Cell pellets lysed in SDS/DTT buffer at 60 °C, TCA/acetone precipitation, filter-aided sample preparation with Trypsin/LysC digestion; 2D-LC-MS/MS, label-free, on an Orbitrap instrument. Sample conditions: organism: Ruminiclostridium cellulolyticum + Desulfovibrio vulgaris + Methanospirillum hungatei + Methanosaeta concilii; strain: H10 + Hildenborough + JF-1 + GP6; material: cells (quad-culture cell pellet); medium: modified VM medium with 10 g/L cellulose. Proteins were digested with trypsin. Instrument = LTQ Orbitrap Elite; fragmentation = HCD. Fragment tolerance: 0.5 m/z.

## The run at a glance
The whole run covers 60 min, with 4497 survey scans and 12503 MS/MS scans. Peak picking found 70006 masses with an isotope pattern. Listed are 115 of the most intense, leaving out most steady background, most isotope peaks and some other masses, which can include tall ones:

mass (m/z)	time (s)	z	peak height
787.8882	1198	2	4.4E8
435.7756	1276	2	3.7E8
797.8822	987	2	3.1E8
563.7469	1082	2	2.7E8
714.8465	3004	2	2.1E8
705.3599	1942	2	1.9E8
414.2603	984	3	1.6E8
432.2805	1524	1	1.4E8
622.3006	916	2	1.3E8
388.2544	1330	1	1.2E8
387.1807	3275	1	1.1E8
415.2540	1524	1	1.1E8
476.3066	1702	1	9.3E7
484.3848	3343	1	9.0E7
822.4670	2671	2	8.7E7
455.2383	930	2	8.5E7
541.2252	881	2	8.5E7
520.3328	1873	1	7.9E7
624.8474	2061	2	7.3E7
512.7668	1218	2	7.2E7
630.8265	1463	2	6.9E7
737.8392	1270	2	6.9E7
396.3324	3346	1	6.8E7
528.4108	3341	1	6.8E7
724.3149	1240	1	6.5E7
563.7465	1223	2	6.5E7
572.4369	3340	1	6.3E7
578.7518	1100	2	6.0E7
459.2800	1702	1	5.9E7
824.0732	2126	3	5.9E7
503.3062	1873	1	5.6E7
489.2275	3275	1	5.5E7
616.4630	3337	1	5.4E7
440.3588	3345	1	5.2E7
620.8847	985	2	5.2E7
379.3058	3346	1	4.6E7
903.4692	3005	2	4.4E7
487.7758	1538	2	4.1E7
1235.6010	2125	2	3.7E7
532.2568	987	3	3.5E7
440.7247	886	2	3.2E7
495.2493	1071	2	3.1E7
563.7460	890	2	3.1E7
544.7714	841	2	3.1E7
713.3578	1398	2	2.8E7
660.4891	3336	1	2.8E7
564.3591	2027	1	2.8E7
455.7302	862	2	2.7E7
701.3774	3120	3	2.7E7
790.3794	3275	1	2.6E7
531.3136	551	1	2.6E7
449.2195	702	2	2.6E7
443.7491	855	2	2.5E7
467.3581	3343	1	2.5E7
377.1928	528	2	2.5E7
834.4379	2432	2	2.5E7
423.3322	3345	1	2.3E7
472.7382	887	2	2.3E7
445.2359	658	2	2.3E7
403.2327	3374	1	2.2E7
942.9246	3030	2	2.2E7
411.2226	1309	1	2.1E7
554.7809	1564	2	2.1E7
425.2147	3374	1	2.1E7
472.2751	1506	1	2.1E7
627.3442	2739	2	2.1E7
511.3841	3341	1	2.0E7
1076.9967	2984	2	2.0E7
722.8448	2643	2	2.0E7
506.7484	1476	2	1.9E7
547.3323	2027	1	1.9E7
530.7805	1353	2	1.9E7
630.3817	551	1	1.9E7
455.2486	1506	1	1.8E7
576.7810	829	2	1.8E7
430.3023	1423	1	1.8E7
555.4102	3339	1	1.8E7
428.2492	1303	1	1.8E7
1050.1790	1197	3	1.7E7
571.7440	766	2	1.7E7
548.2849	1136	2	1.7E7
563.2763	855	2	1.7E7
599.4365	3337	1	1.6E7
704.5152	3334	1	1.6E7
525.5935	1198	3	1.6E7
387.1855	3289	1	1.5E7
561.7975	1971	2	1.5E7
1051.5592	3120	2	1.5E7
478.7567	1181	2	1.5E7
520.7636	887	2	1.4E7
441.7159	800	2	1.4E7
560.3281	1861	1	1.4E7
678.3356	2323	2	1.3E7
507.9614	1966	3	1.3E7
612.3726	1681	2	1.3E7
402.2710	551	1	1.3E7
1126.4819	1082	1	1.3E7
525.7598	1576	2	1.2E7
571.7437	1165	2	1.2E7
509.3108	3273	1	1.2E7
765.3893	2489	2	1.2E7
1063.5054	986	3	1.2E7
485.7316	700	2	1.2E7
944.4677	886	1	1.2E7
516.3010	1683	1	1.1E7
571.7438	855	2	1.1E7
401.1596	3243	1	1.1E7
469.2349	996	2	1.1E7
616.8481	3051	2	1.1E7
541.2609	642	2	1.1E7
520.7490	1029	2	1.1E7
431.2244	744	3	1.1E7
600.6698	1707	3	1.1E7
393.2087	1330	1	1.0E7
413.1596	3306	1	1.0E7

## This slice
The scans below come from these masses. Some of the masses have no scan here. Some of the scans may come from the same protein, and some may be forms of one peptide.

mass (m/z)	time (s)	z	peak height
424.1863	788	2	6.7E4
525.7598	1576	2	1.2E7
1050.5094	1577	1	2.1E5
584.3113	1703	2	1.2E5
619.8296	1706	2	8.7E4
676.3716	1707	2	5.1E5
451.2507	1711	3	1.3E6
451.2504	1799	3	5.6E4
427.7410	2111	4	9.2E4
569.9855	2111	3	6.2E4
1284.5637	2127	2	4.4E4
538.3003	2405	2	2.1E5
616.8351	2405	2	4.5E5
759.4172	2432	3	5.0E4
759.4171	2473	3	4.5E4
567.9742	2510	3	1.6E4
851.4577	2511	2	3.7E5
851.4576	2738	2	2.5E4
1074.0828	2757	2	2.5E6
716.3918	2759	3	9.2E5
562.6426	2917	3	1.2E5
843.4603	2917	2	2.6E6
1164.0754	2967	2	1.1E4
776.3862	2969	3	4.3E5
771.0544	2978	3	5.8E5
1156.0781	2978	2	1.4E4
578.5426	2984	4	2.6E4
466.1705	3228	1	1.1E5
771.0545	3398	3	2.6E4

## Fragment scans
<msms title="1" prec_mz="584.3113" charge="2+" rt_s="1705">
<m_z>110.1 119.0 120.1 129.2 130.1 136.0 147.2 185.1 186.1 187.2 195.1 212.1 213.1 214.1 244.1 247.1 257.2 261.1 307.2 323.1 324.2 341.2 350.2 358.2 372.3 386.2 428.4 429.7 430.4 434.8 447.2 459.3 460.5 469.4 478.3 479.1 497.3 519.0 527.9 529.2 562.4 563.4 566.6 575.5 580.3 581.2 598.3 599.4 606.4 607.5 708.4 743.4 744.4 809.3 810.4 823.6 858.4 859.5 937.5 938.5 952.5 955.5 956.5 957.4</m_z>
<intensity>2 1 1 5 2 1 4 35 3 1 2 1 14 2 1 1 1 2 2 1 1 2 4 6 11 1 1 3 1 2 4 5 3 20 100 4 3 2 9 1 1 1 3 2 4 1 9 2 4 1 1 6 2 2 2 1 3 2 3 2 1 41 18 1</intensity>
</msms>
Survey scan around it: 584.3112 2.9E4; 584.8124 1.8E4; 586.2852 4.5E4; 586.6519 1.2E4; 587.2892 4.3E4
Fragment matches: 110.1 [Imm-H], 129.2 [y1-H2O], 147.2 [y1], 185.1 [a2], 213.1 [b2], 358.2 [y3], 372.3 [y6^2], 429.7 [y7^2], 459.3 [y4], 469.4 [y8-H2O^2], 478.3 [y8^2], 527.9 [y9^2], 575.5 [p-H2O^2], 606.4 [y5], 607.5 [y5 13C], 743.4 [y6], 744.4 [y6 13C], 810.4 [b7], 858.4 [y7], 859.5 [y7 13C], 937.5 [y8-H2O], 955.5 [y8], 956.5 [y8 13C]
Peptide call: IVPDHFTPNK (0.99)
From: 3-isopropylmalate dehydratase large subunit (leuC, B8I4G0)

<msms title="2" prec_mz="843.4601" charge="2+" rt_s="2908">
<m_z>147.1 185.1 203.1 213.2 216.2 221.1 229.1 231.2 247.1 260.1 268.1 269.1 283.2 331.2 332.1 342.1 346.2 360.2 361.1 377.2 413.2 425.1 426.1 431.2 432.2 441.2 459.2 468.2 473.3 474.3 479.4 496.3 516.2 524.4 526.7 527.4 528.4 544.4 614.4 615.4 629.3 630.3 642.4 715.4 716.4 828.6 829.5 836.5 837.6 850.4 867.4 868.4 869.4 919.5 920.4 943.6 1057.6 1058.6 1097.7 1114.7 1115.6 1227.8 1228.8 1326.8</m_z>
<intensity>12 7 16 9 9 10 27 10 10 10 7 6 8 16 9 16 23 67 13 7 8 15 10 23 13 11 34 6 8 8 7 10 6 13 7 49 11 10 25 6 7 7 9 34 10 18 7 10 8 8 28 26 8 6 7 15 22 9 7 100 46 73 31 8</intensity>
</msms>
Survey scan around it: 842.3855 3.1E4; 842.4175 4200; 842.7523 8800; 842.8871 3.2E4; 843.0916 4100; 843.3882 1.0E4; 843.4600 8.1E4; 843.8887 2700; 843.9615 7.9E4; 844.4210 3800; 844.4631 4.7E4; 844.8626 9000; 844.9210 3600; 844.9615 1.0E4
Fragment matches: 147.1 [y1], 229.1 [b2], 260.1 [y2], 331.2 [y3], 342.1 [b3-H2O], 360.2 [b3], 361.1 [b3 13C], 413.2 [y4-NH3], 431.2 [a4], 441.2 [b4-H2O], 459.2 [b4], 527.4 [y5], 528.4 [y5 13C], 544.4 [a5], 614.4 [y6], 615.4 [y6 13C], 629.3 [b6], 715.4 [y7], 716.4 [y7 13C], 828.6 [y8], 829.5 [y8 13C], 943.6 [y9], 1057.6 [y10], 1058.6 [y10 13C], 1097.7 [y11-NH3], 1114.7 [y11], 1115.6 [y11 13C], 1227.8 [y12], 1228.8 [y12 13C], 1326.8 [y13]
Peptide call: LDMVLGNDITSPVAIK (0.99)
From: 3-isopropylmalate dehydratase large subunit (leuC, B8I4G0)

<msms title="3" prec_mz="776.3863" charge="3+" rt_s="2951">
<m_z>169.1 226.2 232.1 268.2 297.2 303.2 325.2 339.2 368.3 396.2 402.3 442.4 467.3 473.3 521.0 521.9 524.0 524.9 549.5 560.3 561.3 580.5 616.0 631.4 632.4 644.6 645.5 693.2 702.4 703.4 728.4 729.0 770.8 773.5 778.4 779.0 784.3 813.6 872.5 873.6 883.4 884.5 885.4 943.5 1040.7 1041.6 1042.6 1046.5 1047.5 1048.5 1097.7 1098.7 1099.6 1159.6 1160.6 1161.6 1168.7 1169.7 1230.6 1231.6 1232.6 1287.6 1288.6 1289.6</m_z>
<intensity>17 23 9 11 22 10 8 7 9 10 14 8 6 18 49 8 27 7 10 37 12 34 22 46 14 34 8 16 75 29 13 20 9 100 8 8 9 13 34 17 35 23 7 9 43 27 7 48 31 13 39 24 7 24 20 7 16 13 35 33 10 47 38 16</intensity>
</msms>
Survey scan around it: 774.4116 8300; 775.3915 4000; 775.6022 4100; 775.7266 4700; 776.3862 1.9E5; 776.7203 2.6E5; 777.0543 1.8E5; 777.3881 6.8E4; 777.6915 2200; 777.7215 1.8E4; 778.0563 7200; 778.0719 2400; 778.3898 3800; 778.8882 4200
Fragment matches: 232.1 [y2], 303.2 [y3], 402.3 [y4], 442.4 [b8^2], 473.3 [y5], 521.0 [y12^2], 524.0 [b9^2], 549.5 [y13^2], 560.3 [y6], 561.3 [y6 13C], 580.5 [b10^2], 616.0 [b11^2], 631.4 [y7], 632.4 [y7 13C], 644.6 [b12^2], 693.2 [b13^2], 702.4 [y8], 703.4 [y8 13C], 728.4 [b14^2], 770.8 [p-H2O^3], 773.5 [y9], 784.3 [b7], 813.6 [b16^2], 872.5 [y10], 873.6 [y10 13C], 883.4 [b8], 943.5 [y11], 1040.7 [y12], 1041.6 [y12 13C], 1046.5 [b9], 1047.5 [b9 13C], 1097.7 [y13], 1098.7 [y13 13C], 1159.6 [b10], 1160.6 [b10 13C], 1168.7 [y14], 1169.7 [y14 13C], 1230.6 [b11], 1231.6 [b11 13C], 1287.6 [b12], 1288.6 [b12 13C]
Peptide call: M[+15.9949]GHPESEVYLAGPAVAAASAVAGR (0.98)
From: 3-isopropylmalate dehydratase large subunit (leuC, B8I4G0)

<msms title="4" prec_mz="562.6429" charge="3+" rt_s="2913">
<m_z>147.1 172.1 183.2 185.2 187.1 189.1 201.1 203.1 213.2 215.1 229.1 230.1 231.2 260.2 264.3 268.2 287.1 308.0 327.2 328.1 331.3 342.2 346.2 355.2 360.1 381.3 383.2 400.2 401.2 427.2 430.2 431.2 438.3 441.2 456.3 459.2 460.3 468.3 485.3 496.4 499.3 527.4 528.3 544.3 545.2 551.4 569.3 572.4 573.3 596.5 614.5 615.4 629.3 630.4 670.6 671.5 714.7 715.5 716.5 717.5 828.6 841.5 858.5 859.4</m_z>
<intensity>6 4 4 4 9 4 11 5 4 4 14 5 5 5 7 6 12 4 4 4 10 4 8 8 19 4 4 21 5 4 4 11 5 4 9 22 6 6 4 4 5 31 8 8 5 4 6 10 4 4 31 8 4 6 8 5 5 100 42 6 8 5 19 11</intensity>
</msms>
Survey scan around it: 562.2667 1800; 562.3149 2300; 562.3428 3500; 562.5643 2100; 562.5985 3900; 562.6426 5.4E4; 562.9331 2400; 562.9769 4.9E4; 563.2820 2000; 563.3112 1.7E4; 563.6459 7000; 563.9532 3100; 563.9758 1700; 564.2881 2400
Same neutral mass as scan 2, in a different charge state and at about the same time. Recurring here: that scan's b6, y1, y2, y3, y5, y6, y7 and y8.
Fragment matches: 147.1 [y1], 201.1 [a2], 229.1 [b2], 260.2 [y2], 331.3 [y3], 342.2 [b3-H2O], 360.1 [b3], 431.2 [a4], 441.2 [b4-H2O], 459.2 [b4], 460.3 [b4 13C], 527.4 [y5], 528.3 [y5 13C], 572.4 [b5], 573.3 [b5 13C], 614.5 [y6], 615.4 [y6 13C], 629.3 [b6], 715.5 [y7], 716.5 [y7 13C], 828.6 [y8], 858.5 [b8], 859.4 [b8 13C]
Peptide call: LDMVLGNDITSPVAIK (0.99)
From: 3-isopropylmalate dehydratase large subunit (leuC, B8I4G0)

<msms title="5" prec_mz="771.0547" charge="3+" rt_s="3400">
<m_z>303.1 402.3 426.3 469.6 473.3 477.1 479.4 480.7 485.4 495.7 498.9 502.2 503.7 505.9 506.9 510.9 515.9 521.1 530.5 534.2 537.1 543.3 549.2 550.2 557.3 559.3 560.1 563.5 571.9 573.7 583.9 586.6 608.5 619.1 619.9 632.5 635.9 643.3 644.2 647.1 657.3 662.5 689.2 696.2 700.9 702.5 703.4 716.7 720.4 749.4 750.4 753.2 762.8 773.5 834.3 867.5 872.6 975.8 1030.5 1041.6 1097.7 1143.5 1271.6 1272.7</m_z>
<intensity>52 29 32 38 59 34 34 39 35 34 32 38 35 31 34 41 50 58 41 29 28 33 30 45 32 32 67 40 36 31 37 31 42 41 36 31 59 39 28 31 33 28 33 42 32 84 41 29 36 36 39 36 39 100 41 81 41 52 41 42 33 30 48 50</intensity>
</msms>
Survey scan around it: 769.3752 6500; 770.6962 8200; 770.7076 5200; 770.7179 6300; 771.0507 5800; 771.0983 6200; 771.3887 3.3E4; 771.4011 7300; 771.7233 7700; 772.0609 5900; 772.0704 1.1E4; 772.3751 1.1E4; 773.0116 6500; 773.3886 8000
Relative to scan 3, the neutral mass is about 15.99 Da lighter. Shared peaks include that scan's y4, y5, y8, y9, y10, y12^2, y13 and y13^2. Moved by the same mass, divided by the ion's charge: that scan's b9 to 1030.5, b9^2 to 515.9, b10 to 1143.5, b12 to 1271.6, b14^2 to 720.4.
Fragment matches: 303.1 [y3], 402.3 [y4], 473.3 [y5], 515.9 [b9^2], 521.1 [y12^2], 534.2 [b5-H2O], 549.2 [y13^2], 702.5 [y8], 703.4 [y8 13C], 720.4 [b14^2], 773.5 [y9], 872.6 [y10], 1030.5 [b9], 1097.7 [y13], 1143.5 [b10], 1271.6 [b12]
Peptide call: MGHPESEVYLAGPAVAAASAVAGR (0.99)
From: 3-isopropylmalate dehydratase large subunit (leuC, B8I4G0)

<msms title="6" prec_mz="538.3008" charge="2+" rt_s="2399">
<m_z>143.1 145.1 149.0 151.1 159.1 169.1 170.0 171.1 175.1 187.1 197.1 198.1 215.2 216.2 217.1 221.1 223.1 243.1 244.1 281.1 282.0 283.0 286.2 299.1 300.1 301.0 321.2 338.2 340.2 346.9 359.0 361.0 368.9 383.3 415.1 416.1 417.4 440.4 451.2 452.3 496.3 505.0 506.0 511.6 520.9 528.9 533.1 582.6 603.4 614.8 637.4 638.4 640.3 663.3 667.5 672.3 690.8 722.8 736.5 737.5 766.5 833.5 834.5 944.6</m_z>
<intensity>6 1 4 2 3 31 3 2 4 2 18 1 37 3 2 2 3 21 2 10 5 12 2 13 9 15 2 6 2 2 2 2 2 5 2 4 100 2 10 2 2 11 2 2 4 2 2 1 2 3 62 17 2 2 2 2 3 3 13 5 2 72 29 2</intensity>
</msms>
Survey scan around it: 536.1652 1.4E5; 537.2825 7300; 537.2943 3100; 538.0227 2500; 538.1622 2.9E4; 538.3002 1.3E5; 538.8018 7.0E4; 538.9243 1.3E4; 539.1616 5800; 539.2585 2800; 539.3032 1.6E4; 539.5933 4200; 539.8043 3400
Fragment matches: 159.1 [Imm-W], 175.1 [y1], 215.2 [a2], 243.1 [b2], 338.2 [y2], 368.9 [y5^2], 417.4 [y6^2], 451.2 [y3], 452.3 [y3 13C], 637.4 [y4], 638.4 [y4 13C], 736.5 [y5], 737.5 [y5 13C], 833.5 [y6], 834.5 [y6 13C]
Peptide call: LEPVWIYR (0.99)
From: Pyrrolo-quinoline quinone (Ccel_2464, B8I628)

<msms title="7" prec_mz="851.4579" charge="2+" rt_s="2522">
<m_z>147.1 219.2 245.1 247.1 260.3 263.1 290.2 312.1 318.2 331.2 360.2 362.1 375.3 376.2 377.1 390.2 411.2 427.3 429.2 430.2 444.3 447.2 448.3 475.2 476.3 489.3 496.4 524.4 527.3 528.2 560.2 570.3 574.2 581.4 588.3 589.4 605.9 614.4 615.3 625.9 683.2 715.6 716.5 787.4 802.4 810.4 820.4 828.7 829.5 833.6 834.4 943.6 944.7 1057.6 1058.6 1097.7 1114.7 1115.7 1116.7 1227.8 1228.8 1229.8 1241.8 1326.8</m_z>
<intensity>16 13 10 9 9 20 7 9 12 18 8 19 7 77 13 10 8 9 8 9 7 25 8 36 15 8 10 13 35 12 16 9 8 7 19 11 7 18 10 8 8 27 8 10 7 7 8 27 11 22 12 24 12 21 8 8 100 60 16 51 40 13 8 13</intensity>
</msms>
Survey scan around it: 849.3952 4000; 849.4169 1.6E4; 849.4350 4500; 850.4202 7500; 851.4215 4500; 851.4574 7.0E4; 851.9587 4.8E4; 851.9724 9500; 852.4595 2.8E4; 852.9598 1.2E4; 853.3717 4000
Relative to scan 4, the neutral mass is about 15.99 Da heavier. Recurring here: scan 4's y1, y2, y3, y5, y6, y7 and y8. Shifted by that mass: scan 4's b3 to 376.2, b4 to 475.2, b5 to 588.3.
Fragment matches: 147.1 [y1], 260.3 [y2], 331.2 [y3], 376.2 [b3], 377.1 [b3 13C], 447.2 [a4], 475.2 [b4], 476.3 [b4 13C], 527.3 [y5], 528.2 [y5 13C], 560.2 [a5], 570.3 [b5-H2O], 588.3 [b5], 614.4 [y6], 715.6 [y7], 716.5 [y7 13C], 828.7 [y8], 829.5 [y8 13C], 943.6 [y9], 944.7 [y9 13C], 1057.6 [y10], 1058.6 [y10 13C], 1097.7 [y11-NH3], 1114.7 [y11], 1115.7 [y11 13C], 1227.8 [y12], 1228.8 [y12 13C], 1326.8 [y13]
Peptide call: LDM[+15.9949]VLGNDITSPVAIK (0.99)
From: 3-isopropylmalate dehydratase large subunit (leuC, B8I4G0)

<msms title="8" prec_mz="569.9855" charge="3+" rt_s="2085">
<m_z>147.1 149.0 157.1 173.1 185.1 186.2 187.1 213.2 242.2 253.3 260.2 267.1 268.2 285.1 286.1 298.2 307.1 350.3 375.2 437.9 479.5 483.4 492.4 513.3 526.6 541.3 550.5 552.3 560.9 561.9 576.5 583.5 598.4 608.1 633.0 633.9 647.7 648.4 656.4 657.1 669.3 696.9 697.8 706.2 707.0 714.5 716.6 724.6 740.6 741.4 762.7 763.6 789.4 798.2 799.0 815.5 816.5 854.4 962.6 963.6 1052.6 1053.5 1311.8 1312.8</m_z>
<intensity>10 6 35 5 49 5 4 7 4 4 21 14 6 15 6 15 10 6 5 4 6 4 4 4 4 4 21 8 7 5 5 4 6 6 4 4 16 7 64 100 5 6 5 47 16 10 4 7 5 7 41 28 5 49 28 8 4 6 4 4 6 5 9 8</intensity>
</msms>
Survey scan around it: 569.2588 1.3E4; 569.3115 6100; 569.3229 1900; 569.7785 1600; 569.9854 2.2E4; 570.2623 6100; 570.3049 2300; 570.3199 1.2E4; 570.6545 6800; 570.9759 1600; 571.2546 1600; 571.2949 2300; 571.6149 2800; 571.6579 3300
Fragment matches: 147.1 [y1], 157.1 [a2], 185.1 [b2], 242.2 [y2-H2O], 260.2 [y2], 298.2 [b3], 375.2 [y3], 550.5 [y9^2], 647.7 [y11-H2O^2 or y11-NH3^2], 656.4 [y11^2], 696.9 [y12-H2O^2], 706.2 [y12^2], 714.5 [y6], 762.7 [y13^2], 798.2 [y14^2], 815.5 [y7], 816.5 [y7 13C], 962.6 [y8], 1311.8 [y11], 1312.8 [y11 13C]
Peptide call: IAIVPDHFTPNKDIK (0.99)
From: 3-isopropylmalate dehydratase large subunit (leuC, B8I4G0)

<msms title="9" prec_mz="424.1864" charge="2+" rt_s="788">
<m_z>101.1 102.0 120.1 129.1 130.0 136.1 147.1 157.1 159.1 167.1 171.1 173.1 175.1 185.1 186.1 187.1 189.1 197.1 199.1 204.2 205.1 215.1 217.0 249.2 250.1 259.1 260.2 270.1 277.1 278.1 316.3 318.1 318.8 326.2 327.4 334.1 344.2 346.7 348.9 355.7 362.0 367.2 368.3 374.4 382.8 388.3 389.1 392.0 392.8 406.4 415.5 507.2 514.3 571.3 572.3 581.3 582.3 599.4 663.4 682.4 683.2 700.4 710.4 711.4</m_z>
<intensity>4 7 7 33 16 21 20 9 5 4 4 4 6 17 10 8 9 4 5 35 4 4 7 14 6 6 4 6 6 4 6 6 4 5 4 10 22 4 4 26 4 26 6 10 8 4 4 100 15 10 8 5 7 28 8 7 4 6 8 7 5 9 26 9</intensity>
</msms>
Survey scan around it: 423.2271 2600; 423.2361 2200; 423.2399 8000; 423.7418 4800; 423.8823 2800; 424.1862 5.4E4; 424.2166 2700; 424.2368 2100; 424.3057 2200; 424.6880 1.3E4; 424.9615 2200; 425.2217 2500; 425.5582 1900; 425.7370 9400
Fragment matches: 129.1 [y1-H2O], 136.1 [Imm-Y], 147.1 [y1], 204.2 [y2], 249.2 [a2], 259.1 [b2-H2O], 277.1 [b2], 334.1 [b3], 367.2 [y3], 368.3 [y3 13C], 415.5 [p-H2O^2], 514.3 [y4], 571.3 [y5], 572.3 [y5 13C], 682.4 [y6-H2O], 700.4 [y6]
Peptide call: M[+15.9949]EGFYGK (0.99)
From: Alpha-glucan phosphorylase (Ccel_2215, B8I4Q3)

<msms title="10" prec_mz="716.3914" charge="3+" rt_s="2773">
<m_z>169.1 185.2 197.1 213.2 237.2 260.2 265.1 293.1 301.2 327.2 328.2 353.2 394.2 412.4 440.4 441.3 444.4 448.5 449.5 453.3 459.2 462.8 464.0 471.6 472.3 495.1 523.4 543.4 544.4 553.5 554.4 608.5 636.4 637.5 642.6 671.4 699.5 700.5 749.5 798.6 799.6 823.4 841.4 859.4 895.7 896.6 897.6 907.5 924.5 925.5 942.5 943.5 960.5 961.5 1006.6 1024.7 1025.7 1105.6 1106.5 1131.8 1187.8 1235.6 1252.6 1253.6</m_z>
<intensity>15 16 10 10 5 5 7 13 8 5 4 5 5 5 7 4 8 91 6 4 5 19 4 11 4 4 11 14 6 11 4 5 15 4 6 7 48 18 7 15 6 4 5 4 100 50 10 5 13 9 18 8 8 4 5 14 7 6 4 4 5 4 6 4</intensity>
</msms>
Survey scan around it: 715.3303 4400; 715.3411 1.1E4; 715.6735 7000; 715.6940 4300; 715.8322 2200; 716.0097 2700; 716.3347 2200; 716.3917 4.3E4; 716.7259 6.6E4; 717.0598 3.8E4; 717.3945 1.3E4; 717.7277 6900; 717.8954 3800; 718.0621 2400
Fragment matches: 185.2 [a2], 213.2 [b2], 260.2 [y2], 444.4 [y4], 448.5 [y9^2], 543.4 [y5], 544.4 [y5 13C], 553.5 [b10-H2O^2], 642.6 [y6], 671.4 [b6], 699.5 [y7], 700.5 [y7 13C], 798.6 [y8], 799.6 [y8 13C], 841.4 [b8-H2O], 859.4 [b8], 895.7 [y9], 896.6 [y9 13C], 942.5 [b9-H2O], 960.5 [b9], 961.5 [b9 13C], 1006.6 [y10-H2O], 1024.7 [y10], 1025.7 [y10 13C], 1105.6 [b10-H2O], 1187.8 [y11], 1252.6 [b11], 1253.6 [b11 13C]
Peptide call: LVDQNTSTTYEPVGVVAIIK (0.99)
From: Uncharacterized protein (Ccel_2201, B8I4N9)

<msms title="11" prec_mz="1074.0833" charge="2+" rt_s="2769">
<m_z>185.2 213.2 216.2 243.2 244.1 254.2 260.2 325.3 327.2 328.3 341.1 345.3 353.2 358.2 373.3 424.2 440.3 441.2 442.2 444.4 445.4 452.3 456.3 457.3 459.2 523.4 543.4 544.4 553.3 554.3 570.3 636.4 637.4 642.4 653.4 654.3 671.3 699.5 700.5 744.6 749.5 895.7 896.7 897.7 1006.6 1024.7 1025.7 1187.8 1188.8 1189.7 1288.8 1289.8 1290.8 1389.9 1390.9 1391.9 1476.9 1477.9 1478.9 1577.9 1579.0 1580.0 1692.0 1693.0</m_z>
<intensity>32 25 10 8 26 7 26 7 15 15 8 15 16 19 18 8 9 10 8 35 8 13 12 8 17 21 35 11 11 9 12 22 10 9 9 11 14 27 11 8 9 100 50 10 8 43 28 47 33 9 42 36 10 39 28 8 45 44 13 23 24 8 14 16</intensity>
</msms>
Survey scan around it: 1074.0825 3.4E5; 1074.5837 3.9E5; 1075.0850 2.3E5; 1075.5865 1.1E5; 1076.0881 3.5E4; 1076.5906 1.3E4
The same neutral mass as scan 10, at another charge and at about the same time. Shared peaks include that scan's y2, y4, y5, y6, y7, y9, y10 and y11.
Fragment matches: 185.2 [a2], 213.2 [b2], 243.2 [y2-NH3], 260.2 [y2], 328.3 [b3], 373.3 [y3], 444.4 [y4], 445.4 [y4 13C], 456.3 [b4], 543.4 [y5], 544.4 [y5 13C], 553.3 [b5-NH3], 570.3 [b5], 642.4 [y6], 653.4 [b6-H2O], 654.3 [b6-NH3], 671.3 [b6], 699.5 [y7], 700.5 [y7 13C], 895.7 [y9], 896.7 [y9 13C], 1006.6 [y10-H2O], 1024.7 [y10], 1025.7 [y10 13C], 1187.8 [y11], 1188.8 [y11 13C], 1288.8 [y12], 1289.8 [y12 13C], 1389.9 [y13], 1390.9 [y13 13C], 1476.9 [y14], 1477.9 [y14 13C], 1577.9 [y15], 1579.0 [y15 13C], 1692.0 [y16], 1693.0 [y16 13C]
Peptide call: LVDQNTSTTYEPVGVVAIIK (0.99)
From: Uncharacterized protein (Ccel_2201, B8I4N9)

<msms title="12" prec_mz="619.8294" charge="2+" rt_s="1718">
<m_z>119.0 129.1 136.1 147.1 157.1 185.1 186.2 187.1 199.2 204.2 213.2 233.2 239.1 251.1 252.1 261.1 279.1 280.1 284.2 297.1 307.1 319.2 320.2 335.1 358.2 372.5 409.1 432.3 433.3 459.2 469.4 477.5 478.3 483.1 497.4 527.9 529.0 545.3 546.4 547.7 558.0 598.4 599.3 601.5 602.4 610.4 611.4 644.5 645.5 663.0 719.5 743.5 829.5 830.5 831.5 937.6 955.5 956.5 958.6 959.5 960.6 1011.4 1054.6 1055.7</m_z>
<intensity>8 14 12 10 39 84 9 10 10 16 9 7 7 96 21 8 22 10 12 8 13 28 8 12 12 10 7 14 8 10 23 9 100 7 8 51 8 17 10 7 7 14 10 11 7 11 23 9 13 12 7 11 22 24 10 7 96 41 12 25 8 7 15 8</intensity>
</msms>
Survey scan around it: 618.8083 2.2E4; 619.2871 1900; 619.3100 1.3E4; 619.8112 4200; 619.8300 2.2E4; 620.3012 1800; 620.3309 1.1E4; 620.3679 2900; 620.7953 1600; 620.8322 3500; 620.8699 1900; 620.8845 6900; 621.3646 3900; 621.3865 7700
Against scan 1, the neutral mass is about 71.04 Da heavier. Shared peaks include scan 1's y1, y3, y4, y6, y6^2, y8 and y9^2. Shifted by that mass: that scan's b2 to 284.2 (b3 here).
Fragment matches: 129.1 [y1-H2O], 147.1 [y1], 157.1 [a2], 185.1 [b2], 261.1 [y2], 284.2 [b3], 358.2 [y3], 372.5 [y6^2], 459.2 [y4], 478.3 [y8^2 or b5-H2O], 527.9 [y9^2], 743.5 [y6], 937.6 [y8-H2O], 955.5 [y8], 956.5 [y8 13C], 1054.6 [y9], 1055.7 [y9 13C]
Peptide call: AIVPDHFTPNK (0.99)
From: 3-isopropylmalate dehydratase large subunit (leuC, B8I4G0)

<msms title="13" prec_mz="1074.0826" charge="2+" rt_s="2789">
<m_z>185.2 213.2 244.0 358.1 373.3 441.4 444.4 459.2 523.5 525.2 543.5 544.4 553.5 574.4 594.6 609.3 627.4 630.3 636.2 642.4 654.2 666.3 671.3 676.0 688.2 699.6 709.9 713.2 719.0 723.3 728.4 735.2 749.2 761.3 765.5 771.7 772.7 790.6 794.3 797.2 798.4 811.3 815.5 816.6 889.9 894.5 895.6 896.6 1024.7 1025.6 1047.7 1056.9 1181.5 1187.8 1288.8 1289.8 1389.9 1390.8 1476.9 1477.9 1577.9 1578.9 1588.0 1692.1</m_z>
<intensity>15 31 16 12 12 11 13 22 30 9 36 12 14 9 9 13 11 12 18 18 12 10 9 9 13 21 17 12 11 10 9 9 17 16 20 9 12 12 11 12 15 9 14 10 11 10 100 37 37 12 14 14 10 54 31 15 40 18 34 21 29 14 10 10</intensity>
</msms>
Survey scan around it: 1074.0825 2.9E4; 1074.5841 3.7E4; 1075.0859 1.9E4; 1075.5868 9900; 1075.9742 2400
The same precursor as scan 11 and at about the same time. Shared peaks include scan 11's y9, y10, y11, y12, y13, y14, y15 and y16.
Fragment matches: 185.2 [a2], 213.2 [b2], 373.3 [y3], 444.4 [y4], 543.5 [y5], 544.4 [y5 13C], 594.6 [y11^2], 642.4 [y6], 671.3 [b6], 699.6 [y7], 895.6 [y9], 896.6 [y9 13C], 1024.7 [y10], 1025.6 [y10 13C], 1187.8 [y11], 1288.8 [y12], 1289.8 [y12 13C], 1389.9 [y13], 1390.8 [y13 13C], 1476.9 [y14], 1477.9 [y14 13C], 1577.9 [y15], 1578.9 [y15 13C], 1692.1 [y16]
Peptide call: LVDQNTSTTYEPVGVVAIIK (0.99)
From: Uncharacterized protein (Ccel_2201, B8I4N9)

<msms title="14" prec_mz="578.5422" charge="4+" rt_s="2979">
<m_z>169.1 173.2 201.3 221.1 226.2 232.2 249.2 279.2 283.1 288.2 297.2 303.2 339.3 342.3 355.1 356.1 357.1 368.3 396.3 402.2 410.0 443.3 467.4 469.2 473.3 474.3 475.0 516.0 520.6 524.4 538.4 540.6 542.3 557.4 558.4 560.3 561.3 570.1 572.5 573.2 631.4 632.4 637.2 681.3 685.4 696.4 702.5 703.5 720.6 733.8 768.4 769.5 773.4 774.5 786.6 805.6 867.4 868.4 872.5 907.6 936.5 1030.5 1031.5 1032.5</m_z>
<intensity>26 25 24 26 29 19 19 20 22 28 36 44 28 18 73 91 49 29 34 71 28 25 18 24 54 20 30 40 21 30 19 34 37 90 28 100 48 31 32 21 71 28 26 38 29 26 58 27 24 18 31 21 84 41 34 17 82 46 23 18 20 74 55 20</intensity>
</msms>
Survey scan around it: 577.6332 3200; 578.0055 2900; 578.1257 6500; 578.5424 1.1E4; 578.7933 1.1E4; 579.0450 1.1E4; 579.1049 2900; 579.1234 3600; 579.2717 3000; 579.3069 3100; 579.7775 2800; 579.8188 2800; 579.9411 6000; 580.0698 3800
The same neutral mass as scan 5, in a different charge state, but 7 min earlier. The peaks in common include that scan's b9^2, b14^2, y3, y4, y5, y8, y9 and y10.
Fragment matches: 232.2 [y2], 303.2 [y3], 402.2 [y4], 473.3 [y5], 474.3 [y5 13C], 516.0 [b9^2], 560.3 [y6], 561.3 [y6 13C], 572.5 [b10^2], 631.4 [y7], 632.4 [y7 13C], 702.5 [y8], 703.5 [y8 13C], 720.6 [b14^2], 768.4 [b7], 773.4 [y9], 774.5 [y9 13C], 805.6 [b16^2], 867.4 [b8], 868.4 [b8 13C], 872.5 [y10], 1030.5 [b9], 1031.5 [b9 13C]
Peptide call: MGHPESEVYLAGPAVAAASAVAGR (0.99)
From: 3-isopropylmalate dehydratase large subunit (leuC, B8I4G0)

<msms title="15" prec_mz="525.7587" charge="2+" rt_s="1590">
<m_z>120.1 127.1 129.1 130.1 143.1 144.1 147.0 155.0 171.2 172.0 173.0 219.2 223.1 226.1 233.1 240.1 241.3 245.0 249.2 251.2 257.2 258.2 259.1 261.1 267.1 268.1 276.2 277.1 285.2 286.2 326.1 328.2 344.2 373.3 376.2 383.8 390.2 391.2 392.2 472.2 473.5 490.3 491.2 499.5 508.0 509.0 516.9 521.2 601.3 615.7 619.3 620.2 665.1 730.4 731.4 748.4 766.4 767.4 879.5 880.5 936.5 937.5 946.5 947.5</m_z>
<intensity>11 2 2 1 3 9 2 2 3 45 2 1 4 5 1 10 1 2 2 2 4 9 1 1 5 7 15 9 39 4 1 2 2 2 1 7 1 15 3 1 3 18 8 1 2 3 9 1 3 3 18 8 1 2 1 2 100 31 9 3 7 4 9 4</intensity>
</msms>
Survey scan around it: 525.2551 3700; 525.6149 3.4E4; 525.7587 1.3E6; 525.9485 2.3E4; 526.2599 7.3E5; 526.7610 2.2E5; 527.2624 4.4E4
Fragment matches: 120.1 [Imm-F], 129.1 [y1-H2O], 144.1 [a2], 147.0 [y1], 172.0 [b2], 257.2 [a3], 258.2 [y2-H2O], 267.1 [b3-H2O], 268.1 [b3-NH3], 276.2 [y2], 285.2 [b3], 383.8 [y6^2], 391.2 [y3], 392.2 [y3 13C], 490.3 [y4], 516.9 [p-H2O^2], 601.3 [y5-H2O], 619.3 [y5], 620.2 [y5 13C], 766.4 [y6], 767.4 [y6 13C], 879.5 [y7], 880.5 [y7 13C], 936.5 [y8], 937.5 [y8 13C]
Peptide call: NGIFEVDEK (0.99)
From: 3-isopropylmalate dehydratase large subunit (leuC, B8I4G0)

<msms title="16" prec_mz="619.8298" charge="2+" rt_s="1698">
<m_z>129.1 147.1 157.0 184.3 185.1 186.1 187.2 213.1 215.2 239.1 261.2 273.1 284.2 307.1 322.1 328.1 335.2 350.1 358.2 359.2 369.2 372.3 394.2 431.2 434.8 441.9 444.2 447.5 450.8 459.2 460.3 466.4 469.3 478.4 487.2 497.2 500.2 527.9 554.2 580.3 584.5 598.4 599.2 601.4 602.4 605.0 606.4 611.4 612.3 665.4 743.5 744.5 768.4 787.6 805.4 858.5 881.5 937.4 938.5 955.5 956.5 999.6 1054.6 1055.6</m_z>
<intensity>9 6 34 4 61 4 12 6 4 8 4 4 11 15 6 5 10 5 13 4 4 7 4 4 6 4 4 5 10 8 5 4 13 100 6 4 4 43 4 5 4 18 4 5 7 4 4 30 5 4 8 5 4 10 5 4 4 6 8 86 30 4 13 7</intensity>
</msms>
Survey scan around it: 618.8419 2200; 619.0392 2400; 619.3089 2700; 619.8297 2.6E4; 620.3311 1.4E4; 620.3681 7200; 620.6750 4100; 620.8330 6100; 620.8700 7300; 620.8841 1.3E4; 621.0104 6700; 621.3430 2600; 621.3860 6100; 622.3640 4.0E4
Same precursor as scan 12 and at about the same time. The peaks in common include scan 12's y2, y3, y4, y6, y6^2, y8, y9 and y9^2.
Fragment matches: 129.1 [y1-H2O], 147.1 [y1], 157.0 [a2], 185.1 [b2], 261.2 [y2], 284.2 [b3], 358.2 [y3], 359.2 [y3 13C], 372.3 [y6^2], 459.2 [y4], 469.3 [y8-H2O^2], 478.4 [y8^2], 527.9 [y9^2], 606.4 [y5], 743.5 [y6], 744.5 [y6 13C], 858.5 [y7], 881.5 [b8], 937.4 [y8-H2O], 938.5 [y8-NH3], 955.5 [y8], 956.5 [y8 13C], 1054.6 [y9], 1055.6 [y9 13C]
Peptide call: AIVPDHFTPNK (0.99)
From: 3-isopropylmalate dehydratase large subunit (leuC, B8I4G0)

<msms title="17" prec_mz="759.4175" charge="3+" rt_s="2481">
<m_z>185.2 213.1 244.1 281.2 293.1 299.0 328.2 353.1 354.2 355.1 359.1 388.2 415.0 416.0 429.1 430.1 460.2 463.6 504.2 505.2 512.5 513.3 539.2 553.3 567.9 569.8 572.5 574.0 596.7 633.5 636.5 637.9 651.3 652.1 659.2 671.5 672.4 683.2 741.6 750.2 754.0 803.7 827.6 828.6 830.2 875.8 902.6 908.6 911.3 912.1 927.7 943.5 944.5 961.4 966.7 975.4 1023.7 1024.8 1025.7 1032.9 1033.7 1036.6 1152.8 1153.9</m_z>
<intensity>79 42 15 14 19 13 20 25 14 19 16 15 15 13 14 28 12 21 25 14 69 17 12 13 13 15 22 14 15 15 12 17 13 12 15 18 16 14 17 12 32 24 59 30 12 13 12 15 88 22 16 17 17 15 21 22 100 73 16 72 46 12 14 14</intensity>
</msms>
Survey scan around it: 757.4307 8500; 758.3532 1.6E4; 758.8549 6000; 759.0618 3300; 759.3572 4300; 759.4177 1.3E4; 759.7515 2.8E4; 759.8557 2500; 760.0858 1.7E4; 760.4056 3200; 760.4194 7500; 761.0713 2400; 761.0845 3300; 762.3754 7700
Fragment matches: 185.2 [a2], 213.1 [b2], 328.2 [b3], 388.2 [y3], 512.5 [y10^2], 572.5 [y5], 671.5 [y6], 754.0 [b14^2], 827.6 [y8], 828.6 [y8 13C], 911.3 [y17^2], 943.5 [b9-H2O], 944.5 [b9-NH3], 961.4 [b9], 1023.7 [y10], 1024.8 [y10 13C], 1032.9 [y19^2], 1152.8 [y11]
Peptide call: LVDQN[+0.9840]TSTTYEPVGVVAIIKK (0.55); or LVDQ[+0.9840]NTSTTYEPVGVVAIIKK (0.20); or other (0.25)
From: Uncharacterized protein (Ccel_2201, B8I4N9), if the peptide is right

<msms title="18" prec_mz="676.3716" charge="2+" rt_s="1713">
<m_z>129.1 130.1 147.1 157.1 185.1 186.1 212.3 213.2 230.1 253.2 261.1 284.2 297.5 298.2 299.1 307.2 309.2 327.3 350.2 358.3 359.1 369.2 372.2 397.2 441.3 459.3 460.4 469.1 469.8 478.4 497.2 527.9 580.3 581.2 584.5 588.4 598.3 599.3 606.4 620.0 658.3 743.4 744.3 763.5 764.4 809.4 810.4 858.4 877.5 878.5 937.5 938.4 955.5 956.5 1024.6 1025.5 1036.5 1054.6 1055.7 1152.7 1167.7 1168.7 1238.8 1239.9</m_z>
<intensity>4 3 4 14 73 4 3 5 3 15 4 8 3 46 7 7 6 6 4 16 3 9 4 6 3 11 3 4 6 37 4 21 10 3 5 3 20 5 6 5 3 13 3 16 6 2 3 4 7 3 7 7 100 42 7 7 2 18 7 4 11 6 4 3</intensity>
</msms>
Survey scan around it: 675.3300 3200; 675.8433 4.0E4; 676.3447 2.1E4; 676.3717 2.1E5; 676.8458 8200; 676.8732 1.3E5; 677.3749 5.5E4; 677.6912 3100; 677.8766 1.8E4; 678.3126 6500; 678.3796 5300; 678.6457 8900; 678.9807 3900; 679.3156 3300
Against scan 16, the neutral mass is about 113.08 Da heavier. The two peak together, so the shorter may have broken off the longer in the ion source. The peaks in common include that scan's y4, y5, y6, y7, y8, y8^2, y9 and y9^2. Shifted by that mass: scan 16's b2 to 298.2 (b3 here), b3 to 397.2 (b4 here).
Fragment matches: 129.1 [y1-H2O], 147.1 [y1], 157.1 [a2], 185.1 [b2], 261.1 [y2], 298.2 [b3], 358.3 [y3], 359.1 [y3 13C], 369.2 [a4], 397.2 [b4], 441.3 [y4-H2O], 459.3 [y4], 460.4 [y4 13C], 478.4 [y8^2], 527.9 [y9^2], 584.5 [y10^2], 588.4 [y5-H2O], 606.4 [y5], 620.0 [y11^2], 743.4 [y6], 744.3 [y6 13C], 858.4 [y7], 937.5 [y8-H2O], 955.5 [y8], 956.5 [y8 13C], 1054.6 [y9], 1055.7 [y9 13C], 1167.7 [y10], 1168.7 [y10 13C], 1238.8 [y11], 1239.9 [y11 13C]
Peptide call: IAIVPDHFTPNK (0.99)
From: 3-isopropylmalate dehydratase large subunit (leuC, B8I4G0)

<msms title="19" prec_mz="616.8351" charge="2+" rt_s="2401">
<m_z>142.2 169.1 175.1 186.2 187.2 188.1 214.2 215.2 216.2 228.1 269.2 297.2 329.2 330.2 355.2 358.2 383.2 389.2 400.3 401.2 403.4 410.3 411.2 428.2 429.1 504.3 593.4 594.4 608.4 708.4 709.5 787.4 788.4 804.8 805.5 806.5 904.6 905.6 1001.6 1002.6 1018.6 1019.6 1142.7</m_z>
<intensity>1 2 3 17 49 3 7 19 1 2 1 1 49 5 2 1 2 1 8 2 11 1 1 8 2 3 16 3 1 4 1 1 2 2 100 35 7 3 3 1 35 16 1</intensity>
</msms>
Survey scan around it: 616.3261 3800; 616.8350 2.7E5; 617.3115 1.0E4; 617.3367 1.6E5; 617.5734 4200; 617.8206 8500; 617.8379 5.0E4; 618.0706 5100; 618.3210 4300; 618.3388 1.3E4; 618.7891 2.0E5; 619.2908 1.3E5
Fragment matches: 175.1 [y1], 187.2 [a2], 215.2 [b2], 329.2 [b3], 389.2 [y3], 400.3 [a4], 403.4 [y7^2], 428.2 [b4], 429.1 [b4 13C], 593.4 [y5], 594.4 [y5 13C], 708.4 [y6], 709.5 [y6 13C], 805.5 [y7], 806.5 [y7 13C], 904.6 [y8], 905.6 [y8 13C], 1001.6 [y9-NH3], 1002.6 [y9-NH3 13C], 1018.6 [y9], 1019.6 [y9 13C]
Peptide call: TINVPDGFTLR (0.99)
From: Uncharacterized protein (Ccel_2201, B8I4N9)

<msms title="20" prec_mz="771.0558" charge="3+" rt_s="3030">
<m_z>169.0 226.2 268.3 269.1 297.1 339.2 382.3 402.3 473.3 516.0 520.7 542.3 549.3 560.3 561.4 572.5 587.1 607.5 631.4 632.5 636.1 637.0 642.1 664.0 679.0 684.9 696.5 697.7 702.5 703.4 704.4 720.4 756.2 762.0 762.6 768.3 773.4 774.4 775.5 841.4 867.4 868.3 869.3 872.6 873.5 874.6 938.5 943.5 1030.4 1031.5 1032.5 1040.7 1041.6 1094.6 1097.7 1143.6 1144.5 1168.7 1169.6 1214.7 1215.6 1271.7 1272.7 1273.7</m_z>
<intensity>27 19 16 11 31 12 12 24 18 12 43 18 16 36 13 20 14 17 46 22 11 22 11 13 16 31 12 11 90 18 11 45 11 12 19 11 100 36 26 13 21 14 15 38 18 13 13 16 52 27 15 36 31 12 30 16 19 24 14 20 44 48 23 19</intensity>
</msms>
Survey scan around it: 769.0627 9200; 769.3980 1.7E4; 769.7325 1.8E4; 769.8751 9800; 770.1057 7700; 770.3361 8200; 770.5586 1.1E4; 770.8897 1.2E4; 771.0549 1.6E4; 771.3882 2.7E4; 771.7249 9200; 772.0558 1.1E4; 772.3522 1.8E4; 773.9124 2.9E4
Same precursor as scan 5, but 6 min earlier. The peaks in common include scan 5's y4, y5, y8, y9, y10, y12^2, y13 and y13^2.
Fragment matches: 402.3 [y4], 473.3 [y5], 516.0 [b9^2], 520.7 [y12^2], 549.3 [y13^2], 560.3 [y6], 561.4 [y6 13C], 572.5 [b10^2], 631.4 [y7], 632.5 [y7 13C], 684.9 [b13^2], 702.5 [y8], 703.4 [y8 13C], 720.4 [b14^2], 768.3 [b7], 773.4 [y9], 774.4 [y9 13C], 867.4 [b8], 868.3 [b8 13C], 872.6 [y10], 873.5 [y10 13C], 943.5 [y11], 1030.4 [b9], 1031.5 [b9 13C], 1040.7 [y12 or b22^2], 1097.7 [y13], 1143.6 [b10], 1168.7 [y14], 1169.6 [y14 13C], 1214.7 [b11], 1271.7 [b12], 1272.7 [b12 13C]
Peptide call: MGHPESEVYLAGPAVAAASAVAGR (0.99)
From: 3-isopropylmalate dehydratase large subunit (leuC, B8I4G0)

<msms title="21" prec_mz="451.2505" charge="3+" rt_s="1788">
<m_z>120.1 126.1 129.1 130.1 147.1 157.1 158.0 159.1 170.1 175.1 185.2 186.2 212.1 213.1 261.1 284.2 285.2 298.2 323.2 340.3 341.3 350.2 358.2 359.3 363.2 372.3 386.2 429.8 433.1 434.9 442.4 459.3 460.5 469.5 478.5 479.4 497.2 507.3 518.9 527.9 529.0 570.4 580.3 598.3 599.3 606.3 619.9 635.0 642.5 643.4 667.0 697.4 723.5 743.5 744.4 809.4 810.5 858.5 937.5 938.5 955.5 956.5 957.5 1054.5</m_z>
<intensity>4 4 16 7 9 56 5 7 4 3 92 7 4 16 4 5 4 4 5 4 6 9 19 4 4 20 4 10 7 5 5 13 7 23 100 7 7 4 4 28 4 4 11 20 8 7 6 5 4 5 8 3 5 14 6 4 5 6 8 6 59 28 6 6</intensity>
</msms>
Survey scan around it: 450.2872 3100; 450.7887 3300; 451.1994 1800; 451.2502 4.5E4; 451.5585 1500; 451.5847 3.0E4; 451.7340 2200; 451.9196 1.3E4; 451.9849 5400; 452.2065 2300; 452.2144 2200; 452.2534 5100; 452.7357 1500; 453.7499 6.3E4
The same neutral mass as scan 18, in a different charge state. Recurring here: scan 18's y5, y6, y7, y8, y8^2, y9, y9^2 and y11^2.
Fragment matches: 120.1 [Imm-F], 129.1 [y1-H2O], 147.1 [y1], 157.1 [a2], 185.2 [b2], 261.1 [y2], 298.2 [b3], 341.3 [y3-NH3], 358.2 [y3], 359.3 [y3 13C], 372.3 [y6^2], 429.8 [y7^2], 459.3 [y4], 469.5 [y8-H2O^2], 478.5 [y8^2], 527.9 [y9^2], 606.3 [y5], 619.9 [y11^2], 743.5 [y6], 744.4 [y6 13C], 858.5 [y7], 937.5 [y8-H2O], 955.5 [y8], 956.5 [y8 13C], 1054.5 [y9]
Peptide call: IAIVPDHFTPNK (0.99)
From: 3-isopropylmalate dehydratase large subunit (leuC, B8I4G0)

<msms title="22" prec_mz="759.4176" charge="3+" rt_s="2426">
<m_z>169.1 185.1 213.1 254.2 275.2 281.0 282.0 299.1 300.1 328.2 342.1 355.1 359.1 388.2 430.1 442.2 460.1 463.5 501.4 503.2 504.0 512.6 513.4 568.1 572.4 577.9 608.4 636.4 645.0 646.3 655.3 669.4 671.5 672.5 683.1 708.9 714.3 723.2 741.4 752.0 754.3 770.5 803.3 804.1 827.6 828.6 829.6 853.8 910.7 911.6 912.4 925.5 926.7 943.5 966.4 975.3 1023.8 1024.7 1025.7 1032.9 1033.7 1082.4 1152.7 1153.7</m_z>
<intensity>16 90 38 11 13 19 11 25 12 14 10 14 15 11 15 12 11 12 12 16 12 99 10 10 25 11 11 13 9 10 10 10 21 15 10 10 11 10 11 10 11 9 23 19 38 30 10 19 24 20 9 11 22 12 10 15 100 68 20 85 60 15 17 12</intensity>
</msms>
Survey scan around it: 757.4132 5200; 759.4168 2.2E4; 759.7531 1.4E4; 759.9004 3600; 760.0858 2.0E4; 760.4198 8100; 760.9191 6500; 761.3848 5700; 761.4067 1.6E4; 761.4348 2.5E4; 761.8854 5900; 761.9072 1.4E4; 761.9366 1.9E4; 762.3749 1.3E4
Fragment matches: 185.1 [a2], 213.1 [b2], 275.2 [y2], 328.2 [b3], 388.2 [y3], 501.4 [y4], 512.6 [y10^2], 572.4 [y5], 655.3 [b6-NH3], 671.5 [y6], 708.9 [y13^2], 741.4 [b7-H2O], 770.5 [y7], 803.3 [y15^2 or b15^2], 827.6 [y8], 853.8 [y16^2], 910.7 [y17^2], 926.7 [y9], 943.5 [b9-H2O], 975.3 [y18^2], 1023.8 [y10], 1024.7 [y10 13C], 1032.9 [y19^2], 1082.4 [y20^2], 1152.7 [y11], 1153.7 [y11 13C]
Peptide call: LVDQ[+0.9840]NTSTTYEPVGVVAIIKK (0.70); or LVDQN[+0.9840]TSTTYEPVGVVAIIKK (0.25)
From: Uncharacterized protein (Ccel_2201, B8I4N9)

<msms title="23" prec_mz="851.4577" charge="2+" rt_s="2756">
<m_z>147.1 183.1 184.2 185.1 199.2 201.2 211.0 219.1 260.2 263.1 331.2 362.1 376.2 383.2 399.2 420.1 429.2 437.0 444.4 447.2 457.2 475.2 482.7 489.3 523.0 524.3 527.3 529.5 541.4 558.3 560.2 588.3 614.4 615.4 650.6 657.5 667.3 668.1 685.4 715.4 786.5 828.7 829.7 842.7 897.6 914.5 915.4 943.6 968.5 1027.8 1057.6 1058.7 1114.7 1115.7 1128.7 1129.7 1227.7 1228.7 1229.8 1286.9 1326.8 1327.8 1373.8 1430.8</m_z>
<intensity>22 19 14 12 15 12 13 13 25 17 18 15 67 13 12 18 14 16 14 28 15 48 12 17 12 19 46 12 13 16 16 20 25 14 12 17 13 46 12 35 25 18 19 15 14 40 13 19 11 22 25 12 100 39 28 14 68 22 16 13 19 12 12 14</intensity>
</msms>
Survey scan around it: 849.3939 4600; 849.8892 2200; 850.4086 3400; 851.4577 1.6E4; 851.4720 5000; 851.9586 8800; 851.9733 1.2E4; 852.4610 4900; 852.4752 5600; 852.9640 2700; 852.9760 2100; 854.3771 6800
Same precursor as scan 7, but 4 min later. The peaks in common include that scan's y5, y6, y7, y9, y10, y11, y12 and y13.
Fragment matches: 147.1 [y1], 201.2 [a2], 211.0 [b2-H2O], 260.2 [y2], 331.2 [y3], 376.2 [b3], 447.2 [a4], 457.2 [b4-H2O], 475.2 [b4], 527.3 [y5], 529.5 [y10^2], 560.2 [a5], 588.3 [b5], 614.4 [y6], 715.4 [y7], 842.7 [p-H2O^2], 943.6 [y9], 1057.6 [y10], 1058.7 [y10 13C], 1114.7 [y11], 1115.7 [y11 13C], 1227.7 [y12], 1228.7 [y12 13C], 1326.8 [y13], 1327.8 [y13 13C]
Peptide call: LDM[+15.9949]VLGNDITSPVAIK (0.99)
From: 3-isopropylmalate dehydratase large subunit (leuC, B8I4G0)

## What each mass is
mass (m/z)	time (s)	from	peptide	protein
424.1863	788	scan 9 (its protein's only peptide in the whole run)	M[+15.9949]EGFYGK	Alpha-glucan phosphorylase (B8I4Q3) (rests on one peptide)
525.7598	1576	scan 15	NGIFEVDEK	leuC
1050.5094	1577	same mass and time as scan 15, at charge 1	NGIFEVDEK	leuC
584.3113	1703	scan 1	IVPDHFTPNK	leuC
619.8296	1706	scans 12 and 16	AIVPDHFTPNK	leuC
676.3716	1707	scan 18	IAIVPDHFTPNK	leuC
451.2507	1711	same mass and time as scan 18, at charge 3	IAIVPDHFTPNK	leuC
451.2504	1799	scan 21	IAIVPDHFTPNK	leuC
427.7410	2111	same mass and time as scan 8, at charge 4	IAIVPDHFTPNKDIK	leuC
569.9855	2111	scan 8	IAIVPDHFTPNKDIK	leuC
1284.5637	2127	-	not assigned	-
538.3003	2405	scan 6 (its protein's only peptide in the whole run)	LEPVWIYR	Pyrrolo-quinoline quinone (B8I628) (rests on one peptide)
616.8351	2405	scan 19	TINVPDGFTLR	Uncharacterized protein (B8I4N9)
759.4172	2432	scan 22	LVDQ[+0.9840]NTSTTYEPVGVVAIIKK (site uncertain)	Uncharacterized protein (B8I4N9)
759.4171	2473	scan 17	LVDQN[+0.9840]TSTTYEPVGVVAIIKK (uncertain)	Uncharacterized protein (B8I4N9), if the peptide is right
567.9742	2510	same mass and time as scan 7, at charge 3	LDM[+15.9949]VLGNDITSPVAIK	leuC
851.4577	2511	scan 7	LDM[+15.9949]VLGNDITSPVAIK	leuC
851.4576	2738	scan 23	LDM[+15.9949]VLGNDITSPVAIK	leuC
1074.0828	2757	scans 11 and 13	LVDQNTSTTYEPVGVVAIIK	Uncharacterized protein (B8I4N9)
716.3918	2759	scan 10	LVDQNTSTTYEPVGVVAIIK	Uncharacterized protein (B8I4N9)
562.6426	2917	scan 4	LDMVLGNDITSPVAIK	leuC
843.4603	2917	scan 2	LDMVLGNDITSPVAIK	leuC
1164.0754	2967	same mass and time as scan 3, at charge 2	M[+15.9949]GHPESEVYLAGPAVAAASAVAGR	leuC
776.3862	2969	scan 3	M[+15.9949]GHPESEVYLAGPAVAAASAVAGR	leuC
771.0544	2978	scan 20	MGHPESEVYLAGPAVAAASAVAGR	leuC
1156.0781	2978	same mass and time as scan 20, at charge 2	MGHPESEVYLAGPAVAAASAVAGR	leuC
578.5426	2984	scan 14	MGHPESEVYLAGPAVAAASAVAGR	leuC
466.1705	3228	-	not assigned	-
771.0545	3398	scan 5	MGHPESEVYLAGPAVAAASAVAGR	leuC

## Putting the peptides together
- Scans 1, 2, 3, 4, 5, 7, 8, 12, 14, 15, 16, 18, 20, 21 and 23: 7 peptides of 3-isopropylmalate dehydratase large subunit (leuC, B8I4G0). These scans cover residues 29-44, 60-74, 225-233 and 389-412 of its 419 residues.
- Scans 10, 11, 13, 19 and 22: 3 peptides of Uncharacterized protein (Ccel_2201, B8I4N9). These scans cover residues 59-90 of its 103 residues. Scan 17 may belong here too.